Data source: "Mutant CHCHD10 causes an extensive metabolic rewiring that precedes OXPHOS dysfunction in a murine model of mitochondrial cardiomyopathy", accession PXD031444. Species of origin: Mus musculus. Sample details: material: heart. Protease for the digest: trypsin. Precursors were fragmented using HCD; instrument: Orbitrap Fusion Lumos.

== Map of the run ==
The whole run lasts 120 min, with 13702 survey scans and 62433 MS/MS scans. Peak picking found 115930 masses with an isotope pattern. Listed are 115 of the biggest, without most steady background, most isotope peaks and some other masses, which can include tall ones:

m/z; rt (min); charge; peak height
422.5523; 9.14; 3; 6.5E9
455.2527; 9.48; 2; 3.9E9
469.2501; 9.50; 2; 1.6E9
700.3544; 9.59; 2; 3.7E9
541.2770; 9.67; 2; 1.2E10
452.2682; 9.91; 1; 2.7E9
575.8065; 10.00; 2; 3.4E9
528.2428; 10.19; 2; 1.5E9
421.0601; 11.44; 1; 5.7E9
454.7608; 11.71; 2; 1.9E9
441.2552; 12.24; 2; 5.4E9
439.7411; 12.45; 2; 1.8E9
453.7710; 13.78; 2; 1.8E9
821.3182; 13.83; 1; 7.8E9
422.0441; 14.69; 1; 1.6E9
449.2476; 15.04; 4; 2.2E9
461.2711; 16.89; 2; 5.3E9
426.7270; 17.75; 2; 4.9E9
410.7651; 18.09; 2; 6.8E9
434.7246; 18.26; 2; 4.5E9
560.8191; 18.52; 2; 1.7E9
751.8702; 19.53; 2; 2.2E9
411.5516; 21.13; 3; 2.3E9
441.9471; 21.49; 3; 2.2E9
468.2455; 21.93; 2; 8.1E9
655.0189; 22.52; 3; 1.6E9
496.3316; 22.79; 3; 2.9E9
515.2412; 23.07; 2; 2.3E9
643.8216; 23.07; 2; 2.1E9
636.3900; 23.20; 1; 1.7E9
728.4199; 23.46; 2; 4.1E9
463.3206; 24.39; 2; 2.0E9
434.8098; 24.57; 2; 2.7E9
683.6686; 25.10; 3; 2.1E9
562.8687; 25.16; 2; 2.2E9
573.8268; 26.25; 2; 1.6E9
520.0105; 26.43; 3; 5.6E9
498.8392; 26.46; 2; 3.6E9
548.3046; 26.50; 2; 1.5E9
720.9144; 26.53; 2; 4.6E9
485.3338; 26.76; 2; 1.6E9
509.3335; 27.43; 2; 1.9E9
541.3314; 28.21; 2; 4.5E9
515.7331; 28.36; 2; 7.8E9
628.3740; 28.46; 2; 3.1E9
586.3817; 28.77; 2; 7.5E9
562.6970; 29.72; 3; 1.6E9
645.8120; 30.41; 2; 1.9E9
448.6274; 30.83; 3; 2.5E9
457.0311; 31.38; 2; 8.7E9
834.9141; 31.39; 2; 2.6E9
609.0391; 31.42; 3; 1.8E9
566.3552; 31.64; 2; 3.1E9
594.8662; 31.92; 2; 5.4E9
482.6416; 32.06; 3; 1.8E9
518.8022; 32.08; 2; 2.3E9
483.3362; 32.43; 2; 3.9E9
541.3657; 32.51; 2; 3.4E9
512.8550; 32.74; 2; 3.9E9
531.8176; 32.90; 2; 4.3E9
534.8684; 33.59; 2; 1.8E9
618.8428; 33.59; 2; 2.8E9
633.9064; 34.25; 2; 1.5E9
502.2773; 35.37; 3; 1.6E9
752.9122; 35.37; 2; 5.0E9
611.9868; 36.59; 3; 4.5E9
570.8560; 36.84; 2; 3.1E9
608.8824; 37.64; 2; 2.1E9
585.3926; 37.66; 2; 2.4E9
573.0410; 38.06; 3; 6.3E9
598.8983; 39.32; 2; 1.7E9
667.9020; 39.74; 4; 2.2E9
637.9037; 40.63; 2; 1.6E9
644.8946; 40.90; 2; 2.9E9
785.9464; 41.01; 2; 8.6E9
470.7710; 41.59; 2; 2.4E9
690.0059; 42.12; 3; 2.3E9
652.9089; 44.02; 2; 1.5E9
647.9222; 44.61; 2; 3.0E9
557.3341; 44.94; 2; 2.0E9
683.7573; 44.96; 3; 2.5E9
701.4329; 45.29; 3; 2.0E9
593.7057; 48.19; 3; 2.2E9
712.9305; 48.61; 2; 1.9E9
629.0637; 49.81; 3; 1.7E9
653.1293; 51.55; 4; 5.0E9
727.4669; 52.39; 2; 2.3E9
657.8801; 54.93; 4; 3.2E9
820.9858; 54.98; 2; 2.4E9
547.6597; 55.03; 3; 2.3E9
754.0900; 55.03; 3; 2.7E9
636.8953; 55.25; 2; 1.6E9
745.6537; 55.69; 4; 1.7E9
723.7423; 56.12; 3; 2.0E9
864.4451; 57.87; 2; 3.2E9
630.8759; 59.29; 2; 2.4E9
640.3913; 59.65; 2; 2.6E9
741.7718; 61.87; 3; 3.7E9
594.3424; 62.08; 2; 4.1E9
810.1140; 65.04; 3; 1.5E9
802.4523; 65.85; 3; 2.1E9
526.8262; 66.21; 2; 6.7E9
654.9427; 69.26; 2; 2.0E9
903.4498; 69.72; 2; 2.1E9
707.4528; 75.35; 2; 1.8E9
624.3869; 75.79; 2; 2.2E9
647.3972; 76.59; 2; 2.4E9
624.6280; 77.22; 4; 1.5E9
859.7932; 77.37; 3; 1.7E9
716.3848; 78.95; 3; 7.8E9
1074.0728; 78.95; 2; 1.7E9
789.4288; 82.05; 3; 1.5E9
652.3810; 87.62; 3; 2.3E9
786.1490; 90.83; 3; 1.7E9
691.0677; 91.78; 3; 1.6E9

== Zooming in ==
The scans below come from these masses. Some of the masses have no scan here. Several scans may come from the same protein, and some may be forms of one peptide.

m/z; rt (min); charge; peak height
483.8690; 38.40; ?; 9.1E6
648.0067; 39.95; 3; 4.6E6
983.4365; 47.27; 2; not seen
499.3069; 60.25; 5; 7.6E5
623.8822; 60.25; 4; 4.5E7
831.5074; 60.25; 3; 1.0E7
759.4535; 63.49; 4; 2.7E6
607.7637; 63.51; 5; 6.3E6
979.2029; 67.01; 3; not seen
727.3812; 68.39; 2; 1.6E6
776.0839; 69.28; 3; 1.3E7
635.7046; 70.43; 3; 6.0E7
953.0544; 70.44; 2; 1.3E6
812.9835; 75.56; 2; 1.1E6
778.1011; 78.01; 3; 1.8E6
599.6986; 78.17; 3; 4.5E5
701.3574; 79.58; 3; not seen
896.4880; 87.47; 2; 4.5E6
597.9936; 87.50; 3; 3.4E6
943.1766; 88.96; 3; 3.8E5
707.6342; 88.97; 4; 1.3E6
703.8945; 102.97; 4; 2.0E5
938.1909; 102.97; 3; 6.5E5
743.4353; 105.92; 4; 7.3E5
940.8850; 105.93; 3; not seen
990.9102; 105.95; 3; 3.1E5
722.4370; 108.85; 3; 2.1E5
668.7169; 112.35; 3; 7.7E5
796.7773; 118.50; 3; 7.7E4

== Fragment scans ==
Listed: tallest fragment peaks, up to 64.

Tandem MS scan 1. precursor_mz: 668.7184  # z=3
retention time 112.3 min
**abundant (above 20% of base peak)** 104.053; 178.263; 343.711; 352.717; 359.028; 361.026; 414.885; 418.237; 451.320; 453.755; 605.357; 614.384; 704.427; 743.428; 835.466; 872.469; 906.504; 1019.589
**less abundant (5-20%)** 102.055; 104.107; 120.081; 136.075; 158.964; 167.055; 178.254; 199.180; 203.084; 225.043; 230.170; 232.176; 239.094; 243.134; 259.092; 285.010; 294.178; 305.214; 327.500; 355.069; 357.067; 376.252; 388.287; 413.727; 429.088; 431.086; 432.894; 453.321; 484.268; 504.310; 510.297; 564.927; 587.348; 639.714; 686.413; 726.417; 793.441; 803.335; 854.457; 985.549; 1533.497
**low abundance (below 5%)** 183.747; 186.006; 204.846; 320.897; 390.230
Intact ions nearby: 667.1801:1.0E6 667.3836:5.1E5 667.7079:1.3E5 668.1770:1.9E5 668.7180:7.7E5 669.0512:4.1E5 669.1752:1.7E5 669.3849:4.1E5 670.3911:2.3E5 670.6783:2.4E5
Annotation: 451.320: y1 +K(+304.21) | 614.384: y2 +Y | 743.428: y3 +E | 872.469: y4 +E | 985.549: y5 +L | 376.252: b1 +(+304.21)-A | 504.310: b2 +Q | 605.357: b3 +T | 704.427: b4 +V | 835.466: b5 +M | 906.504: b6 +A | 1019.589: b7 +L | 854.457: y4-18 | 587.348: b3-18 | 686.413: b4-18 | 203.084: MA internal | 243.134: LE internal | 259.092: EE internal | 102.055: imm(E) | 104.053: imm(M) | 136.075: imm(Y) | 305.214: cleaved tag
Sequence: (+304.21)-AQTVMALLEEYK(+304.21) (almost certain, 99%)
Protein: Interferon-induced very large GTPase 1 (Gvin1, Q80SU7)

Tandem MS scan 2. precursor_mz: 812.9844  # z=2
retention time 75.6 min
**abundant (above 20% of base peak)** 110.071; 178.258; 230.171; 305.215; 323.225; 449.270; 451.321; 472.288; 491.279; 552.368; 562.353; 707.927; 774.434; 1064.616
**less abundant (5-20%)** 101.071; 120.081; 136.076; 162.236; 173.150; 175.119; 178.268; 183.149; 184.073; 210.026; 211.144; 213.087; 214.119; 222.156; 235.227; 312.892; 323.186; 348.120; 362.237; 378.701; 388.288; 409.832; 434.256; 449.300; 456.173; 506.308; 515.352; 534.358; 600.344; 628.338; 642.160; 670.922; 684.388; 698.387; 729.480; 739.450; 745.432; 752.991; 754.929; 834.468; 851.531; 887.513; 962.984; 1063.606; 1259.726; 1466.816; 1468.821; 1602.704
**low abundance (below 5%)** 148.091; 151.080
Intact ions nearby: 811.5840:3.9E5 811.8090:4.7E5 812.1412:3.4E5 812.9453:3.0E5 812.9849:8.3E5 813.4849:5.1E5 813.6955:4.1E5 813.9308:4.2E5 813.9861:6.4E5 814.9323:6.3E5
Annotation: 451.321: y1 +K(+304.21) | 552.368: y2 +T | 851.531: y4 +LW | 1063.606: y6 +PD | 362.237: b1 +(+304.21)-G | 449.270: b2 +S | 562.353: b3 +L | 774.434: b5 +PD | 887.513: b6 +L | 534.358: a3 | 305.215: cleaved tag
Sequence: (+304.21)-GSLPDLWTK(+304.21) (highly likely, 95%)
Protein: Interferon-induced very large GTPase 1 (Gvin1, Q80SU7)

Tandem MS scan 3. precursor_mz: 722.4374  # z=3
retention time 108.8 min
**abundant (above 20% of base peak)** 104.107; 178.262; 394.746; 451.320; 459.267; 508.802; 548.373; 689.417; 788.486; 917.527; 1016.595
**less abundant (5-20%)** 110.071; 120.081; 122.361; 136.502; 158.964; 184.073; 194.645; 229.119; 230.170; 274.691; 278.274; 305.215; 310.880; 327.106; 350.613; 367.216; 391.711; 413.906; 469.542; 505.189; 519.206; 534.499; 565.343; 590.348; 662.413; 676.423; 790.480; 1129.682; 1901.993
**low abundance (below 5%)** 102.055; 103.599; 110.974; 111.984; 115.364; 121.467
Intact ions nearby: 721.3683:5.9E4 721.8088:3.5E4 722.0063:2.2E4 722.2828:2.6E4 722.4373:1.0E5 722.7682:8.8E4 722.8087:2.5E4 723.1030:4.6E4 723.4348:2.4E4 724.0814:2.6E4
Annotation: 451.320: y1 +K(+304.21) | 548.373: y2 +P | 274.691: y2(2+) | 662.413: y3 +N | 790.480: y5 +GA | 590.348: b3 +(+304.21)-VGE | 689.417: b4 +V | 788.486: b5 +V | 917.527: b6 +E | 1016.595: b7 +V | 1129.682: b8 +I | 229.119: EV internal | 102.055: imm(E) | 120.081: imm(F) | 305.215: cleaved tag
Sequence: (+304.21)-VGEVVEVIFVGANPK(+304.21) (almost certain, 99%)
Protein: Neutral ceramidase (Asah2, Q9JHE3)

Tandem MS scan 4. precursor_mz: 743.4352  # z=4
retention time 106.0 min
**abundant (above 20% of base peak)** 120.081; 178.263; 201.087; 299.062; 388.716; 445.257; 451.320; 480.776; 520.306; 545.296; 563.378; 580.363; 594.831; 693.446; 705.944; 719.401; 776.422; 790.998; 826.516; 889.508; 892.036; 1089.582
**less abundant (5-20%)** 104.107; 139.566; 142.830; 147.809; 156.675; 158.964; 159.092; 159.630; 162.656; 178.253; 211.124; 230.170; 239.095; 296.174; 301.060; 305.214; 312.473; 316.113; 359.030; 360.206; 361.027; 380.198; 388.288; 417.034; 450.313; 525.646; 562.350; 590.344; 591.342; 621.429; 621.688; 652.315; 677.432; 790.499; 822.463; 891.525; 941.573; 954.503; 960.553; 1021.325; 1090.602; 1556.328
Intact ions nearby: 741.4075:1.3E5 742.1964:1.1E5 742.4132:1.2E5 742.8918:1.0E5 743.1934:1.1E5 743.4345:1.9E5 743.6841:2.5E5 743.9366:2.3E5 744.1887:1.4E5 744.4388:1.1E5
Annotation: 451.320: y1 +K(+304.21) | 580.363: y2 +E | 693.446: y3 +L | 563.378: y4(2+) +K(+304.21) | 677.432: y6(2+) +VE | 705.944: y7(2+) +G | 790.998: y9(2+) +GL | 826.516: y10(2+) +A | 892.036: y11(2+) +M | 941.573: y12(2+) +V | 520.306: b3 +(+304.21)-SGA | 591.342: b4 +A | 719.401: b5 +Q | 776.422: b6 +G | 889.508: b7 +L | 1089.582: b9 +AE | 562.350: y2-18 | 305.214: cleaved tag
Sequence: (+304.21)-SGAAQGLAEVMAGLGVEK(+304.21)LEK(+304.21) (almost certain, 99%)
Protein: Stalled ribosome sensor GCN1 (Gcn1, E9PVA8)

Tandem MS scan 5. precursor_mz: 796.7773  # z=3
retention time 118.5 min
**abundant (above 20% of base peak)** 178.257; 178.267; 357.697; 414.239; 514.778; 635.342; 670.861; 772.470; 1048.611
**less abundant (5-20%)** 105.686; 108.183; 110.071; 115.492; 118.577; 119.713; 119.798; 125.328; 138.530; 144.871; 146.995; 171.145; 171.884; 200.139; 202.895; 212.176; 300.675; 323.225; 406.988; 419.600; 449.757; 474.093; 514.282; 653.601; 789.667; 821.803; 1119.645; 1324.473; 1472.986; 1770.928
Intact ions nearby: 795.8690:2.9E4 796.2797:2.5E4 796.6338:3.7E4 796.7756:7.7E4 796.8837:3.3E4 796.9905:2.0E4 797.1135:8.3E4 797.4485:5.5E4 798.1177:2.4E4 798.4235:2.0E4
Annotation: 772.470: y7 | 1048.611: y9 +YL | 1119.645: y10 +A | 300.675: b3(2+) +(+304.21)-ASH | 357.697: b4(2+) +N | 414.239: b5(2+) +L | 449.757: b6(2+) +A | 514.282: b7(2+) +E | 635.342: b9(2+) +LE | 670.861: b10(2+) +A | 110.071: imm(H)
Sequence: (+304.21)-ASHNLAELEAYLAALTQLR (highly likely, 90%)
Protein: Hormone-sensitive lipase (Lipe, P54310)

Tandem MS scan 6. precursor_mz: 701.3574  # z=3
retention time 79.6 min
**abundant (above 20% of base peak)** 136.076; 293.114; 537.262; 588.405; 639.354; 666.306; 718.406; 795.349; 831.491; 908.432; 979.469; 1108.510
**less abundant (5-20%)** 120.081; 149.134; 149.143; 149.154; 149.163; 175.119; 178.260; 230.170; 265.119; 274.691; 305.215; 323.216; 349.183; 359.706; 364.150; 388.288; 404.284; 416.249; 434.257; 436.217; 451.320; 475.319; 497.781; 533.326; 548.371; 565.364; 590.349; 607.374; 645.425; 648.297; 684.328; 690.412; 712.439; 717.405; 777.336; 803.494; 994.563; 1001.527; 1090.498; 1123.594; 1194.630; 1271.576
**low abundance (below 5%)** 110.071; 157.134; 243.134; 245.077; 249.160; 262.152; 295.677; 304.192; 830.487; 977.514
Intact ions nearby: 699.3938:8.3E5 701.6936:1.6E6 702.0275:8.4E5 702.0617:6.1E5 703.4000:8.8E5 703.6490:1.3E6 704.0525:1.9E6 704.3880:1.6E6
Annotation: 175.119: y1 +R | 262.152: y2 +S | 349.183: y3 +S | 436.217: y4 +S | 537.262: y5 +T | 666.306: y6 +E | 795.349: y7 +E | 908.432: y8 +L | 979.469: y9 +A | 1108.510: y10 +E | 1271.576: y11 +Y | 434.257: b1 +(+304.21)-E | 533.326: b2 +V | 590.349: b3 +G | 718.406: b4 +Q | 831.491: b5 +I | 1123.594: b7 +YE | 1194.630: b8 +A | 648.297: y6-18 | 777.336: y7-18 | 1090.498: y10-18 | 690.412: a4 | 803.494: a5 | 243.134: LE internal | 265.119: YE-28 internal | 293.114: YE internal | 364.150: YEA internal | 136.076: imm(Y) | 305.215: cleaved tag
Sequence: (+304.21)-EVGQIYEALEETSSSR (almost certain, 99%)
Protein: Interferon-induced very large GTPase 1 (Gvin1, Q80SU7)

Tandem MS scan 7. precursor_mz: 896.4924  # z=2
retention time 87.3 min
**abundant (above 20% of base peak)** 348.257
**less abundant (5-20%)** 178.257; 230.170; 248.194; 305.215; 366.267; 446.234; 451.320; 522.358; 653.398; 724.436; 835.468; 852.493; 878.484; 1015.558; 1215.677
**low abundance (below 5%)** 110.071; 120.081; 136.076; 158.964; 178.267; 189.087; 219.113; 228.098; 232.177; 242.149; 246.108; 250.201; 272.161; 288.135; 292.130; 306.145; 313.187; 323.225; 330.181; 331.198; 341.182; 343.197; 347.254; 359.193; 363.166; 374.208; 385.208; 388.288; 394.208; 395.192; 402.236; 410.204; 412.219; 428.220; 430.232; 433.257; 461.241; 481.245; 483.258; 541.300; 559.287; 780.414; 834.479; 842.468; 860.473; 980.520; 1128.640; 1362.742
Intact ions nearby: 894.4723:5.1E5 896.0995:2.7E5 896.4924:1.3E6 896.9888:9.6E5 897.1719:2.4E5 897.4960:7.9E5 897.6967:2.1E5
Annotation: 451.320: y1 +K(+304.21) | 522.358: y2 +A | 653.398: y3 +M | 724.436: y4 +A | 852.493: y5 +Q | 1015.558: y6 +Y | 1128.640: y7 +L | 1215.677: y8 +S | 1362.742: y9 +F | 189.087: b2 +ST | 246.108: b3 +G | 359.193: b4 +L | 430.232: b5 +A | 835.468: y5-17 | 228.098: b3-18 | 341.182: b4-18 | 412.219: b5-18 | 559.287: b6-18 | 331.198: a4 | 402.236: a5 | 242.149: GLA internal | 272.161: TGL internal | 288.135: AFS-18 internal | 306.145: AFS internal | 343.197: TGLA internal | 363.166: YQA internal | 120.081: imm(F) | 136.076: imm(Y) | 305.215: cleaved tag
Sequence: STGLAFSLYQAMAK(+304.21) (highly likely, 90%)
Protein: Serpin H1 (Serpinh1, P19324)

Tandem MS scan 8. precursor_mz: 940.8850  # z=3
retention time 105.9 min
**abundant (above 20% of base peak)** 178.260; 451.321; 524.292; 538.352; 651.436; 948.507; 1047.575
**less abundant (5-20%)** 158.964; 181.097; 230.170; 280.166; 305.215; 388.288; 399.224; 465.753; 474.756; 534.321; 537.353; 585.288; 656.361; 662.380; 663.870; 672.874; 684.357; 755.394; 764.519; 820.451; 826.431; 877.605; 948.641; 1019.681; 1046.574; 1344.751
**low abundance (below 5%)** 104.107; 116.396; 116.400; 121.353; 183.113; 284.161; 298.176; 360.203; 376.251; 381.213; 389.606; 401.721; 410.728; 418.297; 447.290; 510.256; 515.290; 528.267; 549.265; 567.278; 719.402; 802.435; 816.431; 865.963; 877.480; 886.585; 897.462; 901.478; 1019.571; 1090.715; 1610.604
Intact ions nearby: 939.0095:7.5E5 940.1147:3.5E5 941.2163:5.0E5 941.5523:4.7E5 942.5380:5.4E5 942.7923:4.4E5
Annotation: 451.321: y1 +K(+304.21) | 538.352: y2 +S | 651.436: y3 +L | 764.519: y4 +L | 877.605: y5 +L | 948.641: y6 +A | 1019.681: y7 +A | 1090.715: y8 +A | 376.251: b1 +(+304.21)-A | 447.290: b2 +A | 534.321: b3 +S | 662.380: b4 +Q | 719.402: b5 +G | 820.451: b6 +T | 948.507: b7 +Q | 1047.575: b8 +V | 1344.751: b11 +PTV | 537.353: y8-17(2+) | 802.435: b6-18 | 280.166: VPT-18 internal | 298.176: VPT internal | 399.224: PTVT internal | 528.267: PTVTE internal | 585.288: PTVTEG internal | 305.215: cleaved tag
Sequence: (+304.21)-AASQGTQVPTVTEGVAAALLLSK(+304.21) (almost certain, 99%)
Protein: Stalled ribosome sensor GCN1 (Gcn1, E9PVA8)

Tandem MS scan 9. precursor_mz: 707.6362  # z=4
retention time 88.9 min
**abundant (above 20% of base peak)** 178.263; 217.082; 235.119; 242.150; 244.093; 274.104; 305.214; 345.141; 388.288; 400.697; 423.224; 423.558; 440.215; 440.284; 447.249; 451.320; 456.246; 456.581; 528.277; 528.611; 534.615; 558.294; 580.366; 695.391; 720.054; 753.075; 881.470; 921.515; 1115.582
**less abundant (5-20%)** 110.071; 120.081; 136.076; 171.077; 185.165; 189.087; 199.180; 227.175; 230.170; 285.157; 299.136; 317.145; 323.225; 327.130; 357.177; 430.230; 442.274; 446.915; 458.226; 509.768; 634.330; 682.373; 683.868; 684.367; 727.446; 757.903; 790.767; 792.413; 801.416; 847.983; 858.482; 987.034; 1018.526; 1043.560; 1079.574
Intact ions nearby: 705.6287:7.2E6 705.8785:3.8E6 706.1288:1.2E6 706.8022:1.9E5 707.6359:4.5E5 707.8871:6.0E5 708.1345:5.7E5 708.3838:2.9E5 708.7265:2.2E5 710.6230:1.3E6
Annotation: 451.320: y1 +K(+304.21) | 580.366: y2 +E | 695.391: y3 +D | 881.470: y4 +W | 1018.526: y5 +H | 509.768: y5(2+) | 1115.582: y6 +P | 558.294: y6(2+) | 847.983: y8(2+) +FK(+304.21) | 921.515: y9(2+) +F | 987.034: y10(2+) +M | 1079.574: y12(2+) +NA | 720.054: y12(3+) | 753.075: y13(3+) +V | 790.767: y14(3+) +L | 682.373: y18(4+) | 217.082: b2 +TD | 274.104: b3 +G | 345.141: b4 +A | 458.226: b5 +L | 327.130: b4-18 | 440.215: b5-18 | 189.087: a2 | 317.145: a4 | 430.230: a5 | 242.150: GAL internal | 244.093: DGA internal | 285.157: VNA internal | 357.177: DGAL internal | 727.446: FFK(+304.21) internal | 858.482: MFFK(+304.21) internal | 110.071: imm(H) | 120.081: imm(F) | 305.214: cleaved tag
Sequence: TDGALLVNAMFFK(+304.21)PHWDEK(+304.21) (almost certain, 99%)
Protein: Serpin H1 (Serpinh1, P19324)

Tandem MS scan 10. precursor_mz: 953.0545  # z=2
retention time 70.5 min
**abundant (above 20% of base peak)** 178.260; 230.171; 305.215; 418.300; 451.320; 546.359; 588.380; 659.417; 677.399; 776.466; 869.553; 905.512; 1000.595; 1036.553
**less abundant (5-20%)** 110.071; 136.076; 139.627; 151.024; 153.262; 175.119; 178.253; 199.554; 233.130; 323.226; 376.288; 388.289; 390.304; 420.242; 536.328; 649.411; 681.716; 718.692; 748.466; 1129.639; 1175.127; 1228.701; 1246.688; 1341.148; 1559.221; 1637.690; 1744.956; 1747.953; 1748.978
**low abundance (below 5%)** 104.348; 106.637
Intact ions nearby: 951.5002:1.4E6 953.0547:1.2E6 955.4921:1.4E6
Annotation: 451.320: y1 +K(+304.21) | 588.380: y2 +H | 659.417: y3 +A | 869.553: y5 +PL | 1000.595: y6 +M | 1129.639: y7 +E | 1228.701: y8 +V | 418.300: b1 +(+304.21)-L | 546.359: b2 +Q | 677.399: b3 +M | 776.466: b4 +V | 905.512: b5 +E | 1036.553: b6 +M | 1246.688: b8 +PL | 390.304: a1 | 110.071: imm(H) | 305.215: cleaved tag
Sequence: (+304.21)-LQMVEMPLAHK(+304.21) (almost certain, 99%)
Protein: Serpin H1 (Serpinh1, P19324)

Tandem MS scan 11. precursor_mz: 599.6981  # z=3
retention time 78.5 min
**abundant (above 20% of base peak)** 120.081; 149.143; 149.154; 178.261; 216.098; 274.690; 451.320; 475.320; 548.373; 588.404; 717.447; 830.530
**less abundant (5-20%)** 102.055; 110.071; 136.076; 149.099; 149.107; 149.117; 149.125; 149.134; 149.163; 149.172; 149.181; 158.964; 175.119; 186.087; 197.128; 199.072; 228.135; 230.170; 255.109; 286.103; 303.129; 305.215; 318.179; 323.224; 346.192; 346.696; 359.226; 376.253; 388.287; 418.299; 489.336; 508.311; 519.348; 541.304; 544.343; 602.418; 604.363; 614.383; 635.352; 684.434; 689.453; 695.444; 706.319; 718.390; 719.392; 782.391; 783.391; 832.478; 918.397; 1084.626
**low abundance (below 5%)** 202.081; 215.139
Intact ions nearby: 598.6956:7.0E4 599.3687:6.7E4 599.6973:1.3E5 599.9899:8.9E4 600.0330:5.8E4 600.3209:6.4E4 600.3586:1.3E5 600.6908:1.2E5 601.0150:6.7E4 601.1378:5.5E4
Annotation: 451.320: y1 +K(+304.21) | 548.373: y2 +P | 274.690: y2(2+) | 695.444: y3 +F | 376.253: b1 +(+304.21)-A | 475.320: b2 +V | 588.404: b3 +L | 717.447: b4 +E | 830.530: b5 +L | 1084.626: b8-18 | 689.453: a4 | 186.087: NA internal | 228.135: LN internal | 102.055: imm(E) | 120.081: imm(F) | 305.215: cleaved tag
Sequence: (+304.21)-AVLELNASFPK(+304.21) (almost certain, 99%)
Protein: F-box/LRR-repeat protein 4 (Fbxl4, Q8BH70)

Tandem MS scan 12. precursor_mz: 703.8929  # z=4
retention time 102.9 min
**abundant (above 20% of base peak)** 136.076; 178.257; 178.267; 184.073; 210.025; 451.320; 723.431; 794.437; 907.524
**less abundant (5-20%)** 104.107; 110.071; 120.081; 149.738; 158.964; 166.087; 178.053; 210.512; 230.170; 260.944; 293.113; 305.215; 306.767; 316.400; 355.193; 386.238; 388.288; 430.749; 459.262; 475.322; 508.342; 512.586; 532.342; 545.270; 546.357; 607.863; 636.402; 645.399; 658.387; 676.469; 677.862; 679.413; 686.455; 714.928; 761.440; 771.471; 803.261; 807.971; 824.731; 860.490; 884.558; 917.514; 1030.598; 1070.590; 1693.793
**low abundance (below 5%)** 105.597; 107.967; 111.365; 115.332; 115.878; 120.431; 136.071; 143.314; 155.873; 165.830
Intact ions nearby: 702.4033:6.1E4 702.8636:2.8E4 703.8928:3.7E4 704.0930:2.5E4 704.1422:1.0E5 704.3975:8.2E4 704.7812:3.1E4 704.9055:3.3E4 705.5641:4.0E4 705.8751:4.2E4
Annotation: 451.320: y1 +K(+304.21) | 508.342: y2 +G | 636.402: y4 +GA | 723.431: y5 +S | 860.490: y6 +H | 430.749: y6(2+) | 917.514: y7 +G | 459.262: y7(2+) | 1030.598: y8 +L | 607.863: y10(2+) +AL | 658.387: y11(2+) +T | 714.928: y12(2+) +I | 475.322: b2 +(+304.21)-GL | 532.342: b3 +G | 679.413: b4 +F | 794.437: b5 +D | 907.524: b6 +I | 1070.590: b7 +Y | 293.113: YE internal | 110.071: imm(H) | 120.081: imm(F) | 136.076: imm(Y) | 305.215: cleaved tag
Sequence: (+304.21)-GLGFDIYEGQITALLGHSGAGK(+304.21) (almost certain, 99%)
Protein: ATP-binding cassette sub-family A member 9 (Abca9, Q8K449)

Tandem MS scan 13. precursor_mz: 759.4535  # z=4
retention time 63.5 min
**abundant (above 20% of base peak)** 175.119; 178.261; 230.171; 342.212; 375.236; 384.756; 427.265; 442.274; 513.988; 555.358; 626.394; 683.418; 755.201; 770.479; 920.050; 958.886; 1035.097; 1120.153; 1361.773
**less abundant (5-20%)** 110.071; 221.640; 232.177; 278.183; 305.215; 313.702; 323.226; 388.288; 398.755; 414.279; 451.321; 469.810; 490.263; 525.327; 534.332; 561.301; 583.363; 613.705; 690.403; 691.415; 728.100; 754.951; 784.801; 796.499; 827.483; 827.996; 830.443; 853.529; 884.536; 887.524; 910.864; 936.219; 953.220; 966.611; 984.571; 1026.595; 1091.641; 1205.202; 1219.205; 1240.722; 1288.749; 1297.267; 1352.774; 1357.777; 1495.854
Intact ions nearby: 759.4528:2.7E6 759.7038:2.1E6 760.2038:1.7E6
Annotation: 175.119: y1 +R | 375.236: y3 +LS | 490.263: y4 +D | 561.301: y5 +A | 770.479: y8(2+) +K(+304.21)NK(+304.21) | 513.988: y8(3+) | 827.996: y9(2+) +D | 884.536: y10(2+) +I | 920.050: y11(2+) +A | 613.705: y11(3+) | 984.571: y12(2+) +E | 1035.097: y13(2+) +T | 690.403: y13(3+) | 1091.641: y14(2+) +L | 728.100: y14(3+) | 1120.153: y15(2+) +G | 784.801: y16(3+) +L | 1205.202: y17(2+) +G | 1240.722: y18(2+) +A | 827.483: y18(3+) | 1297.267: y19(2+) +L | 442.274: b1 +(+304.21)-H | 221.640: b1(2+) | 555.358: b2 +L | 278.183: b2(2+) | 626.394: b3 +A | 313.702: b3(2+) | 683.418: b4 +G | 342.212: b4(2+) | 796.499: b5 +L | 398.755: b5(2+) | 853.529: b6 +G | 427.265: b6(2+) | 966.611: b7 +L | 534.332: b8(2+) +T | 1495.854: b12 | 887.524: b17(3+) | 1026.595: y13-17(2+) | 1288.749: y19-17(2+) | 525.327: b8-18(2+) | 414.279: a1 | 754.951: precursor-18(4+) | 755.201: precursor-17(4+) | 110.071: imm(H) | 305.215: cleaved tag
Sequence: (+304.21)-HLAGLGLTEAIDK(+304.21)NK(+304.21)ADLSR (almost certain, 99%)
Protein: Serpin H1 (Serpinh1, P19324)

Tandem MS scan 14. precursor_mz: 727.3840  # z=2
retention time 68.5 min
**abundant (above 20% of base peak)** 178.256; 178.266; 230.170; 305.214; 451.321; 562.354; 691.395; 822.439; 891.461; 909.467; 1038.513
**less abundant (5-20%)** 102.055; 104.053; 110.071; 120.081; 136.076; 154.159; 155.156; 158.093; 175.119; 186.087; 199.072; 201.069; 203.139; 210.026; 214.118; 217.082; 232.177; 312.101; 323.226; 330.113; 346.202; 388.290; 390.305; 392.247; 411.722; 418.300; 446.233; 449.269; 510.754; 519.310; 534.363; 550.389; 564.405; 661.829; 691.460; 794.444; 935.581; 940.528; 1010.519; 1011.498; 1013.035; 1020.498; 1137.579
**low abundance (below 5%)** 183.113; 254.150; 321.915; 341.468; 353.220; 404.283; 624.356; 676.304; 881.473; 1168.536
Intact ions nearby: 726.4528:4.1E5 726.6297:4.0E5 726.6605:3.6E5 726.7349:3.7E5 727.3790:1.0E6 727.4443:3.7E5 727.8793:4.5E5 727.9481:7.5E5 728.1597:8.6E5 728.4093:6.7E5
Annotation: 203.139: y2 +AL | 392.247: b1 +(+304.21)-S | 449.269: b2 +G | 562.354: b3 +I | 691.395: b4 +E | 822.439: b5 +M | 909.467: b6 +S | 1038.513: b7 +E | 1137.579: b8 +V | 891.461: b6-18 | 1020.498: b7-18 | 534.363: a3 | 794.444: a5 | 881.473: a6 | 1010.519: a7 | 102.055: imm(E) | 104.053: imm(M) | 305.214: cleaved tag
Sequence: (+304.21)-SGIEMSEVNAL (almost certain, 99%)
Protein: Peroxisome biogenesis factor 2 (Pex2, Q91YZ5)

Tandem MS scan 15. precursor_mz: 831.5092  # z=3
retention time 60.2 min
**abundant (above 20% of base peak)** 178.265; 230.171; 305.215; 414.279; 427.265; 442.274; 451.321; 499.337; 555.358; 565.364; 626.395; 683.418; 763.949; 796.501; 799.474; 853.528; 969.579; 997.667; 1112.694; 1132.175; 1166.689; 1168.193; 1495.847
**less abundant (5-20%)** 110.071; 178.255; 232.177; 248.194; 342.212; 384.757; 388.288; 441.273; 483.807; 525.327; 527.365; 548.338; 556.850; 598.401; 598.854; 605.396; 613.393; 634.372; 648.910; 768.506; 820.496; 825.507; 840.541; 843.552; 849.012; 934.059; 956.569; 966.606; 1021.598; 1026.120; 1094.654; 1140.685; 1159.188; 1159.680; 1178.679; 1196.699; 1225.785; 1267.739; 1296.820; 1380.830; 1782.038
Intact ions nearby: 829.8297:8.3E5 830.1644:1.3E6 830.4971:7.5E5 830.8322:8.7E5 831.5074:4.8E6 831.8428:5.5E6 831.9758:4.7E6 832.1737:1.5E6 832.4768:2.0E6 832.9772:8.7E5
Compared with scan 13, the neutral mass is about 542.28 Da lighter. Shared peaks include that scan's b3, b4, b4(2+), b5, b6, b6(2+), b7 and b12. Shifted by that mass, divided by the ion's charge: that scan's y8(2+) to 499.337 (y3(2+) here), y9(2+) to 556.850 (y4(2+) here), y10(2+) to 613.393 (y5(2+) here), y11(2+) to 648.910 (y6(2+) here), y13(2+) to 763.949 (y8(2+) here).
Annotation: 451.321: y1 +K(+304.21) | 565.364: y2 +N | 997.667: y3 +K(+304.21) | 499.337: y3(2+) | 1112.694: y4 +D | 556.850: y4(2+) | 1225.785: y5 +I | 613.393: y5(2+) | 1296.820: y6 +A | 648.910: y6(2+) | 763.949: y8(2+) +TE | 820.496: y9(2+) +L | 849.012: y10(2+) +G | 934.059: y12(2+) +GL | 969.579: y13(2+) +A | 1026.120: y14(2+) +L | 442.274: b1 +(+304.21)-H | 555.358: b2 +L | 626.395: b3 +A | 683.418: b4 +G | 342.212: b4(2+) | 796.501: b5 +L | 853.528: b6 +G | 427.265: b6(2+) | 966.606: b7 +L | 483.807: b7(2+) | 1196.699: b9 +TE | 598.854: b9(2+) | 1267.739: b10 +A | 634.372: b10(2+) | 1380.830: b11 +I | 1495.847: b12 +D | 1021.598: b14(2+) +K(+304.21)N | 548.338: y2-17 | 525.327: b8-18(2+) | 1178.679: b9-18 | 414.279: a1 | 527.365: a2 | 598.401: a3 | 768.506: a5 | 825.507: precursor-18(3+) | 110.071: imm(H) | 305.215: cleaved tag
Sequence: (+304.21)-HLAGLGLTEAIDK(+304.21)NK(+304.21) (almost certain, 99%)
Protein: Serpin H1 (Serpinh1, P19324)

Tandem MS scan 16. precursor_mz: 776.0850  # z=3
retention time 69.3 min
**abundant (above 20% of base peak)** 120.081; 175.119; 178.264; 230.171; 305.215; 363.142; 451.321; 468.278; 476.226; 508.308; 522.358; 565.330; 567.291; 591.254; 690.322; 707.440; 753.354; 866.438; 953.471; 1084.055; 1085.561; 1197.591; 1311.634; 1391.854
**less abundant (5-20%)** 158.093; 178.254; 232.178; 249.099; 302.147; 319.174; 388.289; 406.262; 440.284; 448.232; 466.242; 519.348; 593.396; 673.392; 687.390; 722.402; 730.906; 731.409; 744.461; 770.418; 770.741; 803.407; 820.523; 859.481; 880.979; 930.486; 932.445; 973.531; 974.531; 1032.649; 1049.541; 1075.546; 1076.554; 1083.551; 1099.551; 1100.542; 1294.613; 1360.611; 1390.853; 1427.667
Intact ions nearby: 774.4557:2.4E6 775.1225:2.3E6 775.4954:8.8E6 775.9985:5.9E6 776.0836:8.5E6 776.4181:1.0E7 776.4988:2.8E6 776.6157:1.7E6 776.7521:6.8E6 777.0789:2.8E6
Annotation: 175.119: y1 +R | 319.174: y3 +GS | 466.242: y4 +F | 567.291: y5 +T | 753.354: y7 +GE | 866.438: y8 +L | 953.471: y9 +S | 1100.542: y10 +F | 1197.591: y11 +P | 1311.634: y12 +N | 476.226: y13(3+) +D | 468.278: b1 +(+304.21)-Y | 508.308: b3(2+) +K(+304.21)D | 565.330: b4(2+) +N | 687.390: b6(2+) +PF | 730.906: b7(2+) +S | 158.093: y1-17 | 302.147: y3-17 | 448.232: y4-18 | 1294.613: y12-17 | 440.284: a1 | 120.081: imm(F) | 305.215: cleaved tag | 731.409: b7(2+)+i
Sequence: (+304.21)-YK(+304.21)DNPFSLGETFGSR (almost certain, 99%)
Protein: ADP-ribosylation factor GTPase-activating protein 2 (Arfgap2, Q99K28)

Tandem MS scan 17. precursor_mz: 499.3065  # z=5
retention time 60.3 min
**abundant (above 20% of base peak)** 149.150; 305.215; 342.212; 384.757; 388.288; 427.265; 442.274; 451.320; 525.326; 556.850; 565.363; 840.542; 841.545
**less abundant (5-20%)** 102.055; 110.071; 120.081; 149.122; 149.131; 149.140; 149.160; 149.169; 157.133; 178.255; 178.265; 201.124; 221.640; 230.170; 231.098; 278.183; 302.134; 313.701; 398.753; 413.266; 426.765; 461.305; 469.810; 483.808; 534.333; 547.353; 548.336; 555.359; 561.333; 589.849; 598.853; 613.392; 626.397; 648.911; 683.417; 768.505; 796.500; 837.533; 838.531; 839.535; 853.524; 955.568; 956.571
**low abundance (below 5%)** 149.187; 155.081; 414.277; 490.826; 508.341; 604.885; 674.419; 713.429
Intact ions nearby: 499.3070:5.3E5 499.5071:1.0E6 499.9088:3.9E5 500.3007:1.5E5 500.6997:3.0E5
Same neutral mass as scan 15, in a different charge state and at about the same time. The peaks in common include that scan's b6(2+), b7(2+), b9(2+), y1, y2, y4(2+), y5(2+) and y6(2+).
Annotation: 451.320: y1 +K(+304.21) | 565.363: y2 +N | 556.850: y4(2+) +DK(+304.21) | 613.392: y5(2+) +I | 648.911: y6(2+) +A | 713.429: y7(2+) +E | 442.274: b1 +(+304.21)-H | 221.640: b1(2+) | 555.359: b2 +L | 278.183: b2(2+) | 626.397: b3 +A | 313.701: b3(2+) | 683.417: b4 +G | 342.212: b4(2+) | 796.500: b5 +L | 398.753: b5(2+) | 853.524: b6 +G | 427.265: b6(2+) | 483.808: b7(2+) +L | 534.333: b8(2+) +T | 598.853: b9(2+) +E | 547.353: y2-18 | 548.336: y2-17 | 490.826: y3-17(2+) | 604.885: y5-17(2+) | 525.326: b8-18(2+) | 589.849: b9-18(2+) | 955.568: b13-18(2+) | 414.277: a1 | 768.505: a5 | 231.098: TE internal | 302.134: TEA internal | 102.055: imm(E) | 110.071: imm(H) | 305.215: cleaved tag
Sequence: (+304.21)-HLAGLGLTEAIDK(+304.21)NK(+304.21) (almost certain, 99%)
Protein: Serpin H1 (Serpinh1, P19324)

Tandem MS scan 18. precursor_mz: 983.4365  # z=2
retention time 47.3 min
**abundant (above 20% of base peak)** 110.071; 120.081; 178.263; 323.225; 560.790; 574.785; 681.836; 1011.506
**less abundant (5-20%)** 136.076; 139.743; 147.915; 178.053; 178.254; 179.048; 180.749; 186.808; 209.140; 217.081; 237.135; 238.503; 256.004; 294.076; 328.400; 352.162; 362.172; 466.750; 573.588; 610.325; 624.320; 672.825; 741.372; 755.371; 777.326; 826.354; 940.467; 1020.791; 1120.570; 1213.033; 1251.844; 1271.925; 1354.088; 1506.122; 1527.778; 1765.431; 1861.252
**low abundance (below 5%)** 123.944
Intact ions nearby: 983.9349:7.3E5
Annotation: 179.048: y1 +C(+57.02) | 294.076: y2 +D | 940.467: b6 | 1011.506: b7 +A | 574.785: b8(2+) +H | 624.320: b9(2+) +V | 681.836: b10(2+) +D | 755.371: b11(2+) +F | 672.825: b10-18(2+) | 209.140: HV-28 internal | 237.135: HV internal | 352.162: HVD internal | 362.172: VDF internal | 110.071: imm(H) | 120.081: imm(F) | 136.076: imm(Y)
Sequence: (+304.21)-DTFQSGAHVDFYDC(+57.02) (almost certain, 99%)
Protein: Sepiapterin reductase (Spr, Q91XH5)

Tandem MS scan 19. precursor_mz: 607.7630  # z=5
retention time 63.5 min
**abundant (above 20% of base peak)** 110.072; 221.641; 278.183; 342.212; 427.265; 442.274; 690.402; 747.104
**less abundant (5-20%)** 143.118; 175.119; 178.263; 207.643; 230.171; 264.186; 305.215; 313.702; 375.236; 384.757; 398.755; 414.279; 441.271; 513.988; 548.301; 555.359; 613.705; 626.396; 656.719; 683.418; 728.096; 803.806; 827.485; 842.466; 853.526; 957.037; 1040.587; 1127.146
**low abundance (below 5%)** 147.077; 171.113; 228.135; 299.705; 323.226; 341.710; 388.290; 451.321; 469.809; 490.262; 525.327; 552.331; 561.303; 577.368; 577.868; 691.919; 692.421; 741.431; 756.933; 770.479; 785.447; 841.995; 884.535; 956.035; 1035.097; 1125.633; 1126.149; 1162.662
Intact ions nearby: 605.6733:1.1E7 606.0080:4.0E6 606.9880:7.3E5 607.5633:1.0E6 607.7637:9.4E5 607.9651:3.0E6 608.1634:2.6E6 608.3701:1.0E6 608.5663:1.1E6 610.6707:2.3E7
Same neutral mass as scan 13, in a different charge state and at about the same time. Recurring here: scan 13's y8(2+), y8(3+), y10(2+), y11(3+), y13(2+), y13(3+), y14(3+) and y18(3+).
Annotation: 175.119: y1 +R | 375.236: y3 +LS | 490.262: y4 +D | 561.303: y5 +A | 770.479: y8(2+) +K(+304.21)NK(+304.21) | 513.988: y8(3+) | 552.331: y9(3+) +D | 884.535: y10(2+) +I | 613.705: y11(3+) +A | 656.719: y12(3+) +E | 1035.097: y13(2+) +T | 690.402: y13(3+) | 728.096: y14(3+) +L | 747.104: y15(3+) +G | 803.806: y17(3+) +GL | 827.485: y18(3+) +A | 442.274: b1 +(+304.21)-H | 221.641: b1(2+) | 555.359: b2 +L | 278.183: b2(2+) | 626.396: b3 +A | 313.702: b3(2+) | 683.418: b4 +G | 342.212: b4(2+) | 398.755: b5(2+) +L | 853.526: b6 +G | 427.265: b6(2+) | 525.327: b8-18(2+) | 414.279: a1 | 143.118: GL-28 internal | 171.113: GL internal | 228.135: GLG internal | 110.072: imm(H) | 305.215: cleaved tag
Sequence: (+304.21)-HLAGLGLTEAIDK(+304.21)NK(+304.21)ADLSR (almost certain, 99%)
Protein: Serpin H1 (Serpinh1, P19324)

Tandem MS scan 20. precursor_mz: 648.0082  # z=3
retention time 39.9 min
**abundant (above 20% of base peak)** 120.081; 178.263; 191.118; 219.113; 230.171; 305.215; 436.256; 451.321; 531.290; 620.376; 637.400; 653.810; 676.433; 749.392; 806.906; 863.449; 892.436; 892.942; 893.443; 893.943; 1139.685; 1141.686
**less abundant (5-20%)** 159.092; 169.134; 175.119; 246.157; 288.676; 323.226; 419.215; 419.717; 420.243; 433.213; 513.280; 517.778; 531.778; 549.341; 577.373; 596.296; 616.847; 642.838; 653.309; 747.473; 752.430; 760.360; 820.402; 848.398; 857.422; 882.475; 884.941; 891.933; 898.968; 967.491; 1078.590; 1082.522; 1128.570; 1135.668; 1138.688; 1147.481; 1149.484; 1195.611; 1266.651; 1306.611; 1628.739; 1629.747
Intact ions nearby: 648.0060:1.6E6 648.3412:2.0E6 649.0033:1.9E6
Annotation: 451.321: y1 +K(+304.21) | 637.400: y2 +W | 752.430: y3 +D | 420.243: b1 +(+304.21)-D | 288.676: b2(2+) +R | 433.213: b4(2+) +C(+57.02)E | 653.309: b8(2+) | 620.376: y2-17 | 848.398: b4-17 | 159.092: imm(W) | 305.215: cleaved tag
Sequence: (+304.21)-DRC(+57.02)EPVEDWK(+304.21) (almost certain, 99%)
Protein: F-box only protein 6 (Fbxo6, Q9QZN4)

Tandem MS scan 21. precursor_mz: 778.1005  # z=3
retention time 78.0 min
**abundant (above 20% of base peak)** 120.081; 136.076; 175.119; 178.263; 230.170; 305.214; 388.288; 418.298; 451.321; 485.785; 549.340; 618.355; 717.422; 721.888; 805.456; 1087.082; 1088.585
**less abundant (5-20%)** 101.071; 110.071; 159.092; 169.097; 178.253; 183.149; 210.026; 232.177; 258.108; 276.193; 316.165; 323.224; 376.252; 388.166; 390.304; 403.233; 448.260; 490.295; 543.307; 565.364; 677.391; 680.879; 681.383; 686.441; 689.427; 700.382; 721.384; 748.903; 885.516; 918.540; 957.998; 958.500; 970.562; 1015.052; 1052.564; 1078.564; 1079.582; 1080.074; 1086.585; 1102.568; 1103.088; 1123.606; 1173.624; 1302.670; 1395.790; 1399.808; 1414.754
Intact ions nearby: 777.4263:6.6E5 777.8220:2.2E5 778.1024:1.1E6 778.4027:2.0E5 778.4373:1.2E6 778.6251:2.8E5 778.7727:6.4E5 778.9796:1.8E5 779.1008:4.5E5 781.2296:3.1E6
Annotation: 175.119: y1 +R | 970.562: y5 | 485.785: y5(2+) | 1414.754: y9 | 957.998: y13(2+) | 418.298: b1 +(+304.21)-L | 549.340: b2 +M | 677.391: b3 +Q | 805.456: b4 +Q | 918.540: b5 +L | 1079.582: b13(2+) | 390.304: a1 | 388.166: MQQ internal | 101.071: imm(Q) | 136.076: imm(Y) | 305.214: cleaved tag | 958.500: y13(2+)+i | 1080.074: b13(2+)+i
Sequence: (+304.21)-LMQQLLESDK(+304.21)YAER (almost certain, 99%)
Protein: Stalled ribosome sensor GCN1 (Gcn1, E9PVA8)

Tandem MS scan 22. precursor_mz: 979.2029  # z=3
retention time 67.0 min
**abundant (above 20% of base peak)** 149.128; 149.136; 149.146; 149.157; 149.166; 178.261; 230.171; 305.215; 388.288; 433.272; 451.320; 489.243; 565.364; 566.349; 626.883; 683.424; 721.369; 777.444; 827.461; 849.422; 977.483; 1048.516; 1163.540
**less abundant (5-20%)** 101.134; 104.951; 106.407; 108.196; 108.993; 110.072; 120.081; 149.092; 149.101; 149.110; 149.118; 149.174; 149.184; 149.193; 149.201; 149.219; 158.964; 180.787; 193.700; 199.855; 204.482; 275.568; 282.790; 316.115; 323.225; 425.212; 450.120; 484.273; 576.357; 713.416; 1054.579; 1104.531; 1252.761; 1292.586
Annotation: 451.320: y1 +K(+304.21) | 565.364: y2 +N | 777.444: y4 +PD | 576.357: b4(2+) | 1252.761: b5 +T | 626.883: b5(2+) | 683.424: b6(2+) +L | 120.081: imm(F) | 305.215: cleaved tag
Sequence: (+304.21)-WK(+304.21)VETLPGSC(+57.02)GTSFPDNK(+304.21) (highly likely, 85%)
Protein: F-box only protein 6 (Fbxo6, Q9QZN4)

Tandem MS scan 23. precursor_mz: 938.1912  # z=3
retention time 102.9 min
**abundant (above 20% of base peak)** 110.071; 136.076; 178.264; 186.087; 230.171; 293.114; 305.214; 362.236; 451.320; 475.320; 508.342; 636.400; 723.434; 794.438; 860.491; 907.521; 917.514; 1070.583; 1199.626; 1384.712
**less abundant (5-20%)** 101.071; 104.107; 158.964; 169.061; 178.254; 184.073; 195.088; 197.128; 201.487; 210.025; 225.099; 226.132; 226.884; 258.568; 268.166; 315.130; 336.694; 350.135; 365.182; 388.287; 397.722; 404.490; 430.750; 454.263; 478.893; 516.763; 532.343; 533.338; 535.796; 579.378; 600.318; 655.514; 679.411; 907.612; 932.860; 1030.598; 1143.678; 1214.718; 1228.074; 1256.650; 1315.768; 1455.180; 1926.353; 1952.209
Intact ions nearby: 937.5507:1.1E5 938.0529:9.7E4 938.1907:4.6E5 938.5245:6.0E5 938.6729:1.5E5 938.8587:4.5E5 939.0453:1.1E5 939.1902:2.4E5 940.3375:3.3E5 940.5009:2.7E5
Same neutral mass as scan 12, in a different charge state and at about the same time. Recurring here: that scan's y1, y2, y4, y5, y6, y6(2+), y7 and y8.
Annotation: 451.320: y1 +K(+304.21) | 508.342: y2 +G | 579.378: y3 +A | 636.400: y4 +G | 723.434: y5 +S | 860.491: y6 +H | 430.750: y6(2+) | 917.514: y7 +G | 1030.598: y8 +L | 1143.678: y9 +L | 1214.718: y10 +A | 1315.768: y11 +T | 362.236: b1 +(+304.21)-G | 475.320: b2 +L | 532.343: b3 +G | 679.411: b4 +F | 794.438: b5 +D | 907.521: b6 +I | 1070.583: b7 +Y | 1199.626: b8 +E | 1256.650: b9 +G | 1384.712: b10 +Q | 186.087: GQ internal | 195.088: GH internal | 225.099: HS internal | 293.114: YE internal | 315.130: EGQ internal | 350.135: YEG internal | 101.071: imm(Q) | 110.071: imm(H) | 136.076: imm(Y) | 305.214: cleaved tag
Sequence: (+304.21)-GLGFDIYEGQITALLGHSGAGK(+304.21) (almost certain, 99%)
Protein: ATP-binding cassette sub-family A member 9 (Abca9, Q8K449)

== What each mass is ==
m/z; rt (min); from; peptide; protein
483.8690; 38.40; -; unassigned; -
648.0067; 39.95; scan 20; (+304.21)-DRC(+57.02)EPVEDWK(+304.21); Fbxo6
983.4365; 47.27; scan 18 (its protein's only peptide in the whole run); (+304.21)-DTFQSGAHVDFYDC(+57.02); Spr (rests on one peptide)
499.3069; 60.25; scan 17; (+304.21)-HLAGLGLTEAIDK(+304.21)NK(+304.21); Serpinh1
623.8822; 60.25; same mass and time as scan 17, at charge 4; (+304.21)-HLAGLGLTEAIDK(+304.21)NK(+304.21); Serpinh1
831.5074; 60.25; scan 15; (+304.21)-HLAGLGLTEAIDK(+304.21)NK(+304.21); Serpinh1
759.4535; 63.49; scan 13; (+304.21)-HLAGLGLTEAIDK(+304.21)NK(+304.21)ADLSR; Serpinh1
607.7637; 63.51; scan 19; (+304.21)-HLAGLGLTEAIDK(+304.21)NK(+304.21)ADLSR; Serpinh1
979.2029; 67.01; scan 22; (+304.21)-WK(+304.21)VETLPGSC(+57.02)GTSFPDNK(+304.21); Fbxo6
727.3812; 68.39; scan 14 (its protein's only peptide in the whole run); (+304.21)-SGIEMSEVNAL; Pex2 (rests on one peptide)
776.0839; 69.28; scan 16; (+304.21)-YK(+304.21)DNPFSLGETFGSR; Arfgap2
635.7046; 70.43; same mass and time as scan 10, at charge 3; (+304.21)-LQMVEMPLAHK(+304.21); Serpinh1
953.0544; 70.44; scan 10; (+304.21)-LQMVEMPLAHK(+304.21); Serpinh1
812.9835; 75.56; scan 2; (+304.21)-GSLPDLWTK(+304.21); Gvin1
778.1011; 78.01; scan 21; (+304.21)-LMQQLLESDK(+304.21)YAER; Gcn1
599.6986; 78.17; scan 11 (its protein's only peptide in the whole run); (+304.21)-AVLELNASFPK(+304.21); Fbxl4 (rests on one peptide)
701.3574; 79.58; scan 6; (+304.21)-EVGQIYEALEETSSSR; Gvin1
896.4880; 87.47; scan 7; STGLAFSLYQAMAK(+304.21); Serpinh1
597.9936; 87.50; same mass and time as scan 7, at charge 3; STGLAFSLYQAMAK(+304.21); Serpinh1
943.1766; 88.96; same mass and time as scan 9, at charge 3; TDGALLVNAMFFK(+304.21)PHWDEK(+304.21); Serpinh1
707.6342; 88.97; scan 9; TDGALLVNAMFFK(+304.21)PHWDEK(+304.21); Serpinh1
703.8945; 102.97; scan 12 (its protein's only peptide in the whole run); (+304.21)-GLGFDIYEGQITALLGHSGAGK(+304.21); Abca9 (rests on one peptide)
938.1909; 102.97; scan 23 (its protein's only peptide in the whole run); (+304.21)-GLGFDIYEGQITALLGHSGAGK(+304.21); Abca9 (rests on one peptide)
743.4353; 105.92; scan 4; (+304.21)-SGAAQGLAEVMAGLGVEK(+304.21)LEK(+304.21); Gcn1
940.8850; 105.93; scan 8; (+304.21)-AASQGTQVPTVTEGVAAALLLSK(+304.21); Gcn1
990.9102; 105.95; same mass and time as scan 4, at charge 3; (+304.21)-SGAAQGLAEVMAGLGVEK(+304.21)LEK(+304.21); Gcn1
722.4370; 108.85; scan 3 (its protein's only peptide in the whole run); (+304.21)-VGEVVEVIFVGANPK(+304.21); Asah2 (rests on one peptide)
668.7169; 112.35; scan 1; (+304.21)-AQTVMALLEEYK(+304.21); Gvin1
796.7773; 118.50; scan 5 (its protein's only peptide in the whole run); (+304.21)-ASHNLAELEAYLAALTQLR; Lipe (rests on one peptide)

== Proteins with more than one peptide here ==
- Scans 1, 2 and 6: 3 peptides of Interferon-induced very large GTPase 1 (Gvin1, Q80SU7). These scans cover residues 1258-1269, 1421-1436 and 2407-2415 of its 2427 residues.
- Scans 4, 8 and 21: 3 peptides of Stalled ribosome sensor GCN1 (Gcn1, E9PVA8). These scans cover residues 476-498, 1381-1394 and 1714-1734 of its 2671 residues.
- Scans 7, 9, 10, 13, 15, 17 and 19: 5 peptides of Serpin H1 (Serpinh1, P19324). These scans cover residues 46-59, 194-212, 252-262 and 319-338 of its 417 residues.
- Scans 20 and 22: 2 peptides of F-box only protein 6 (Fbxo6, Q9QZN4). These scans cover residues 58-67 and 102-119 of its 295 residues.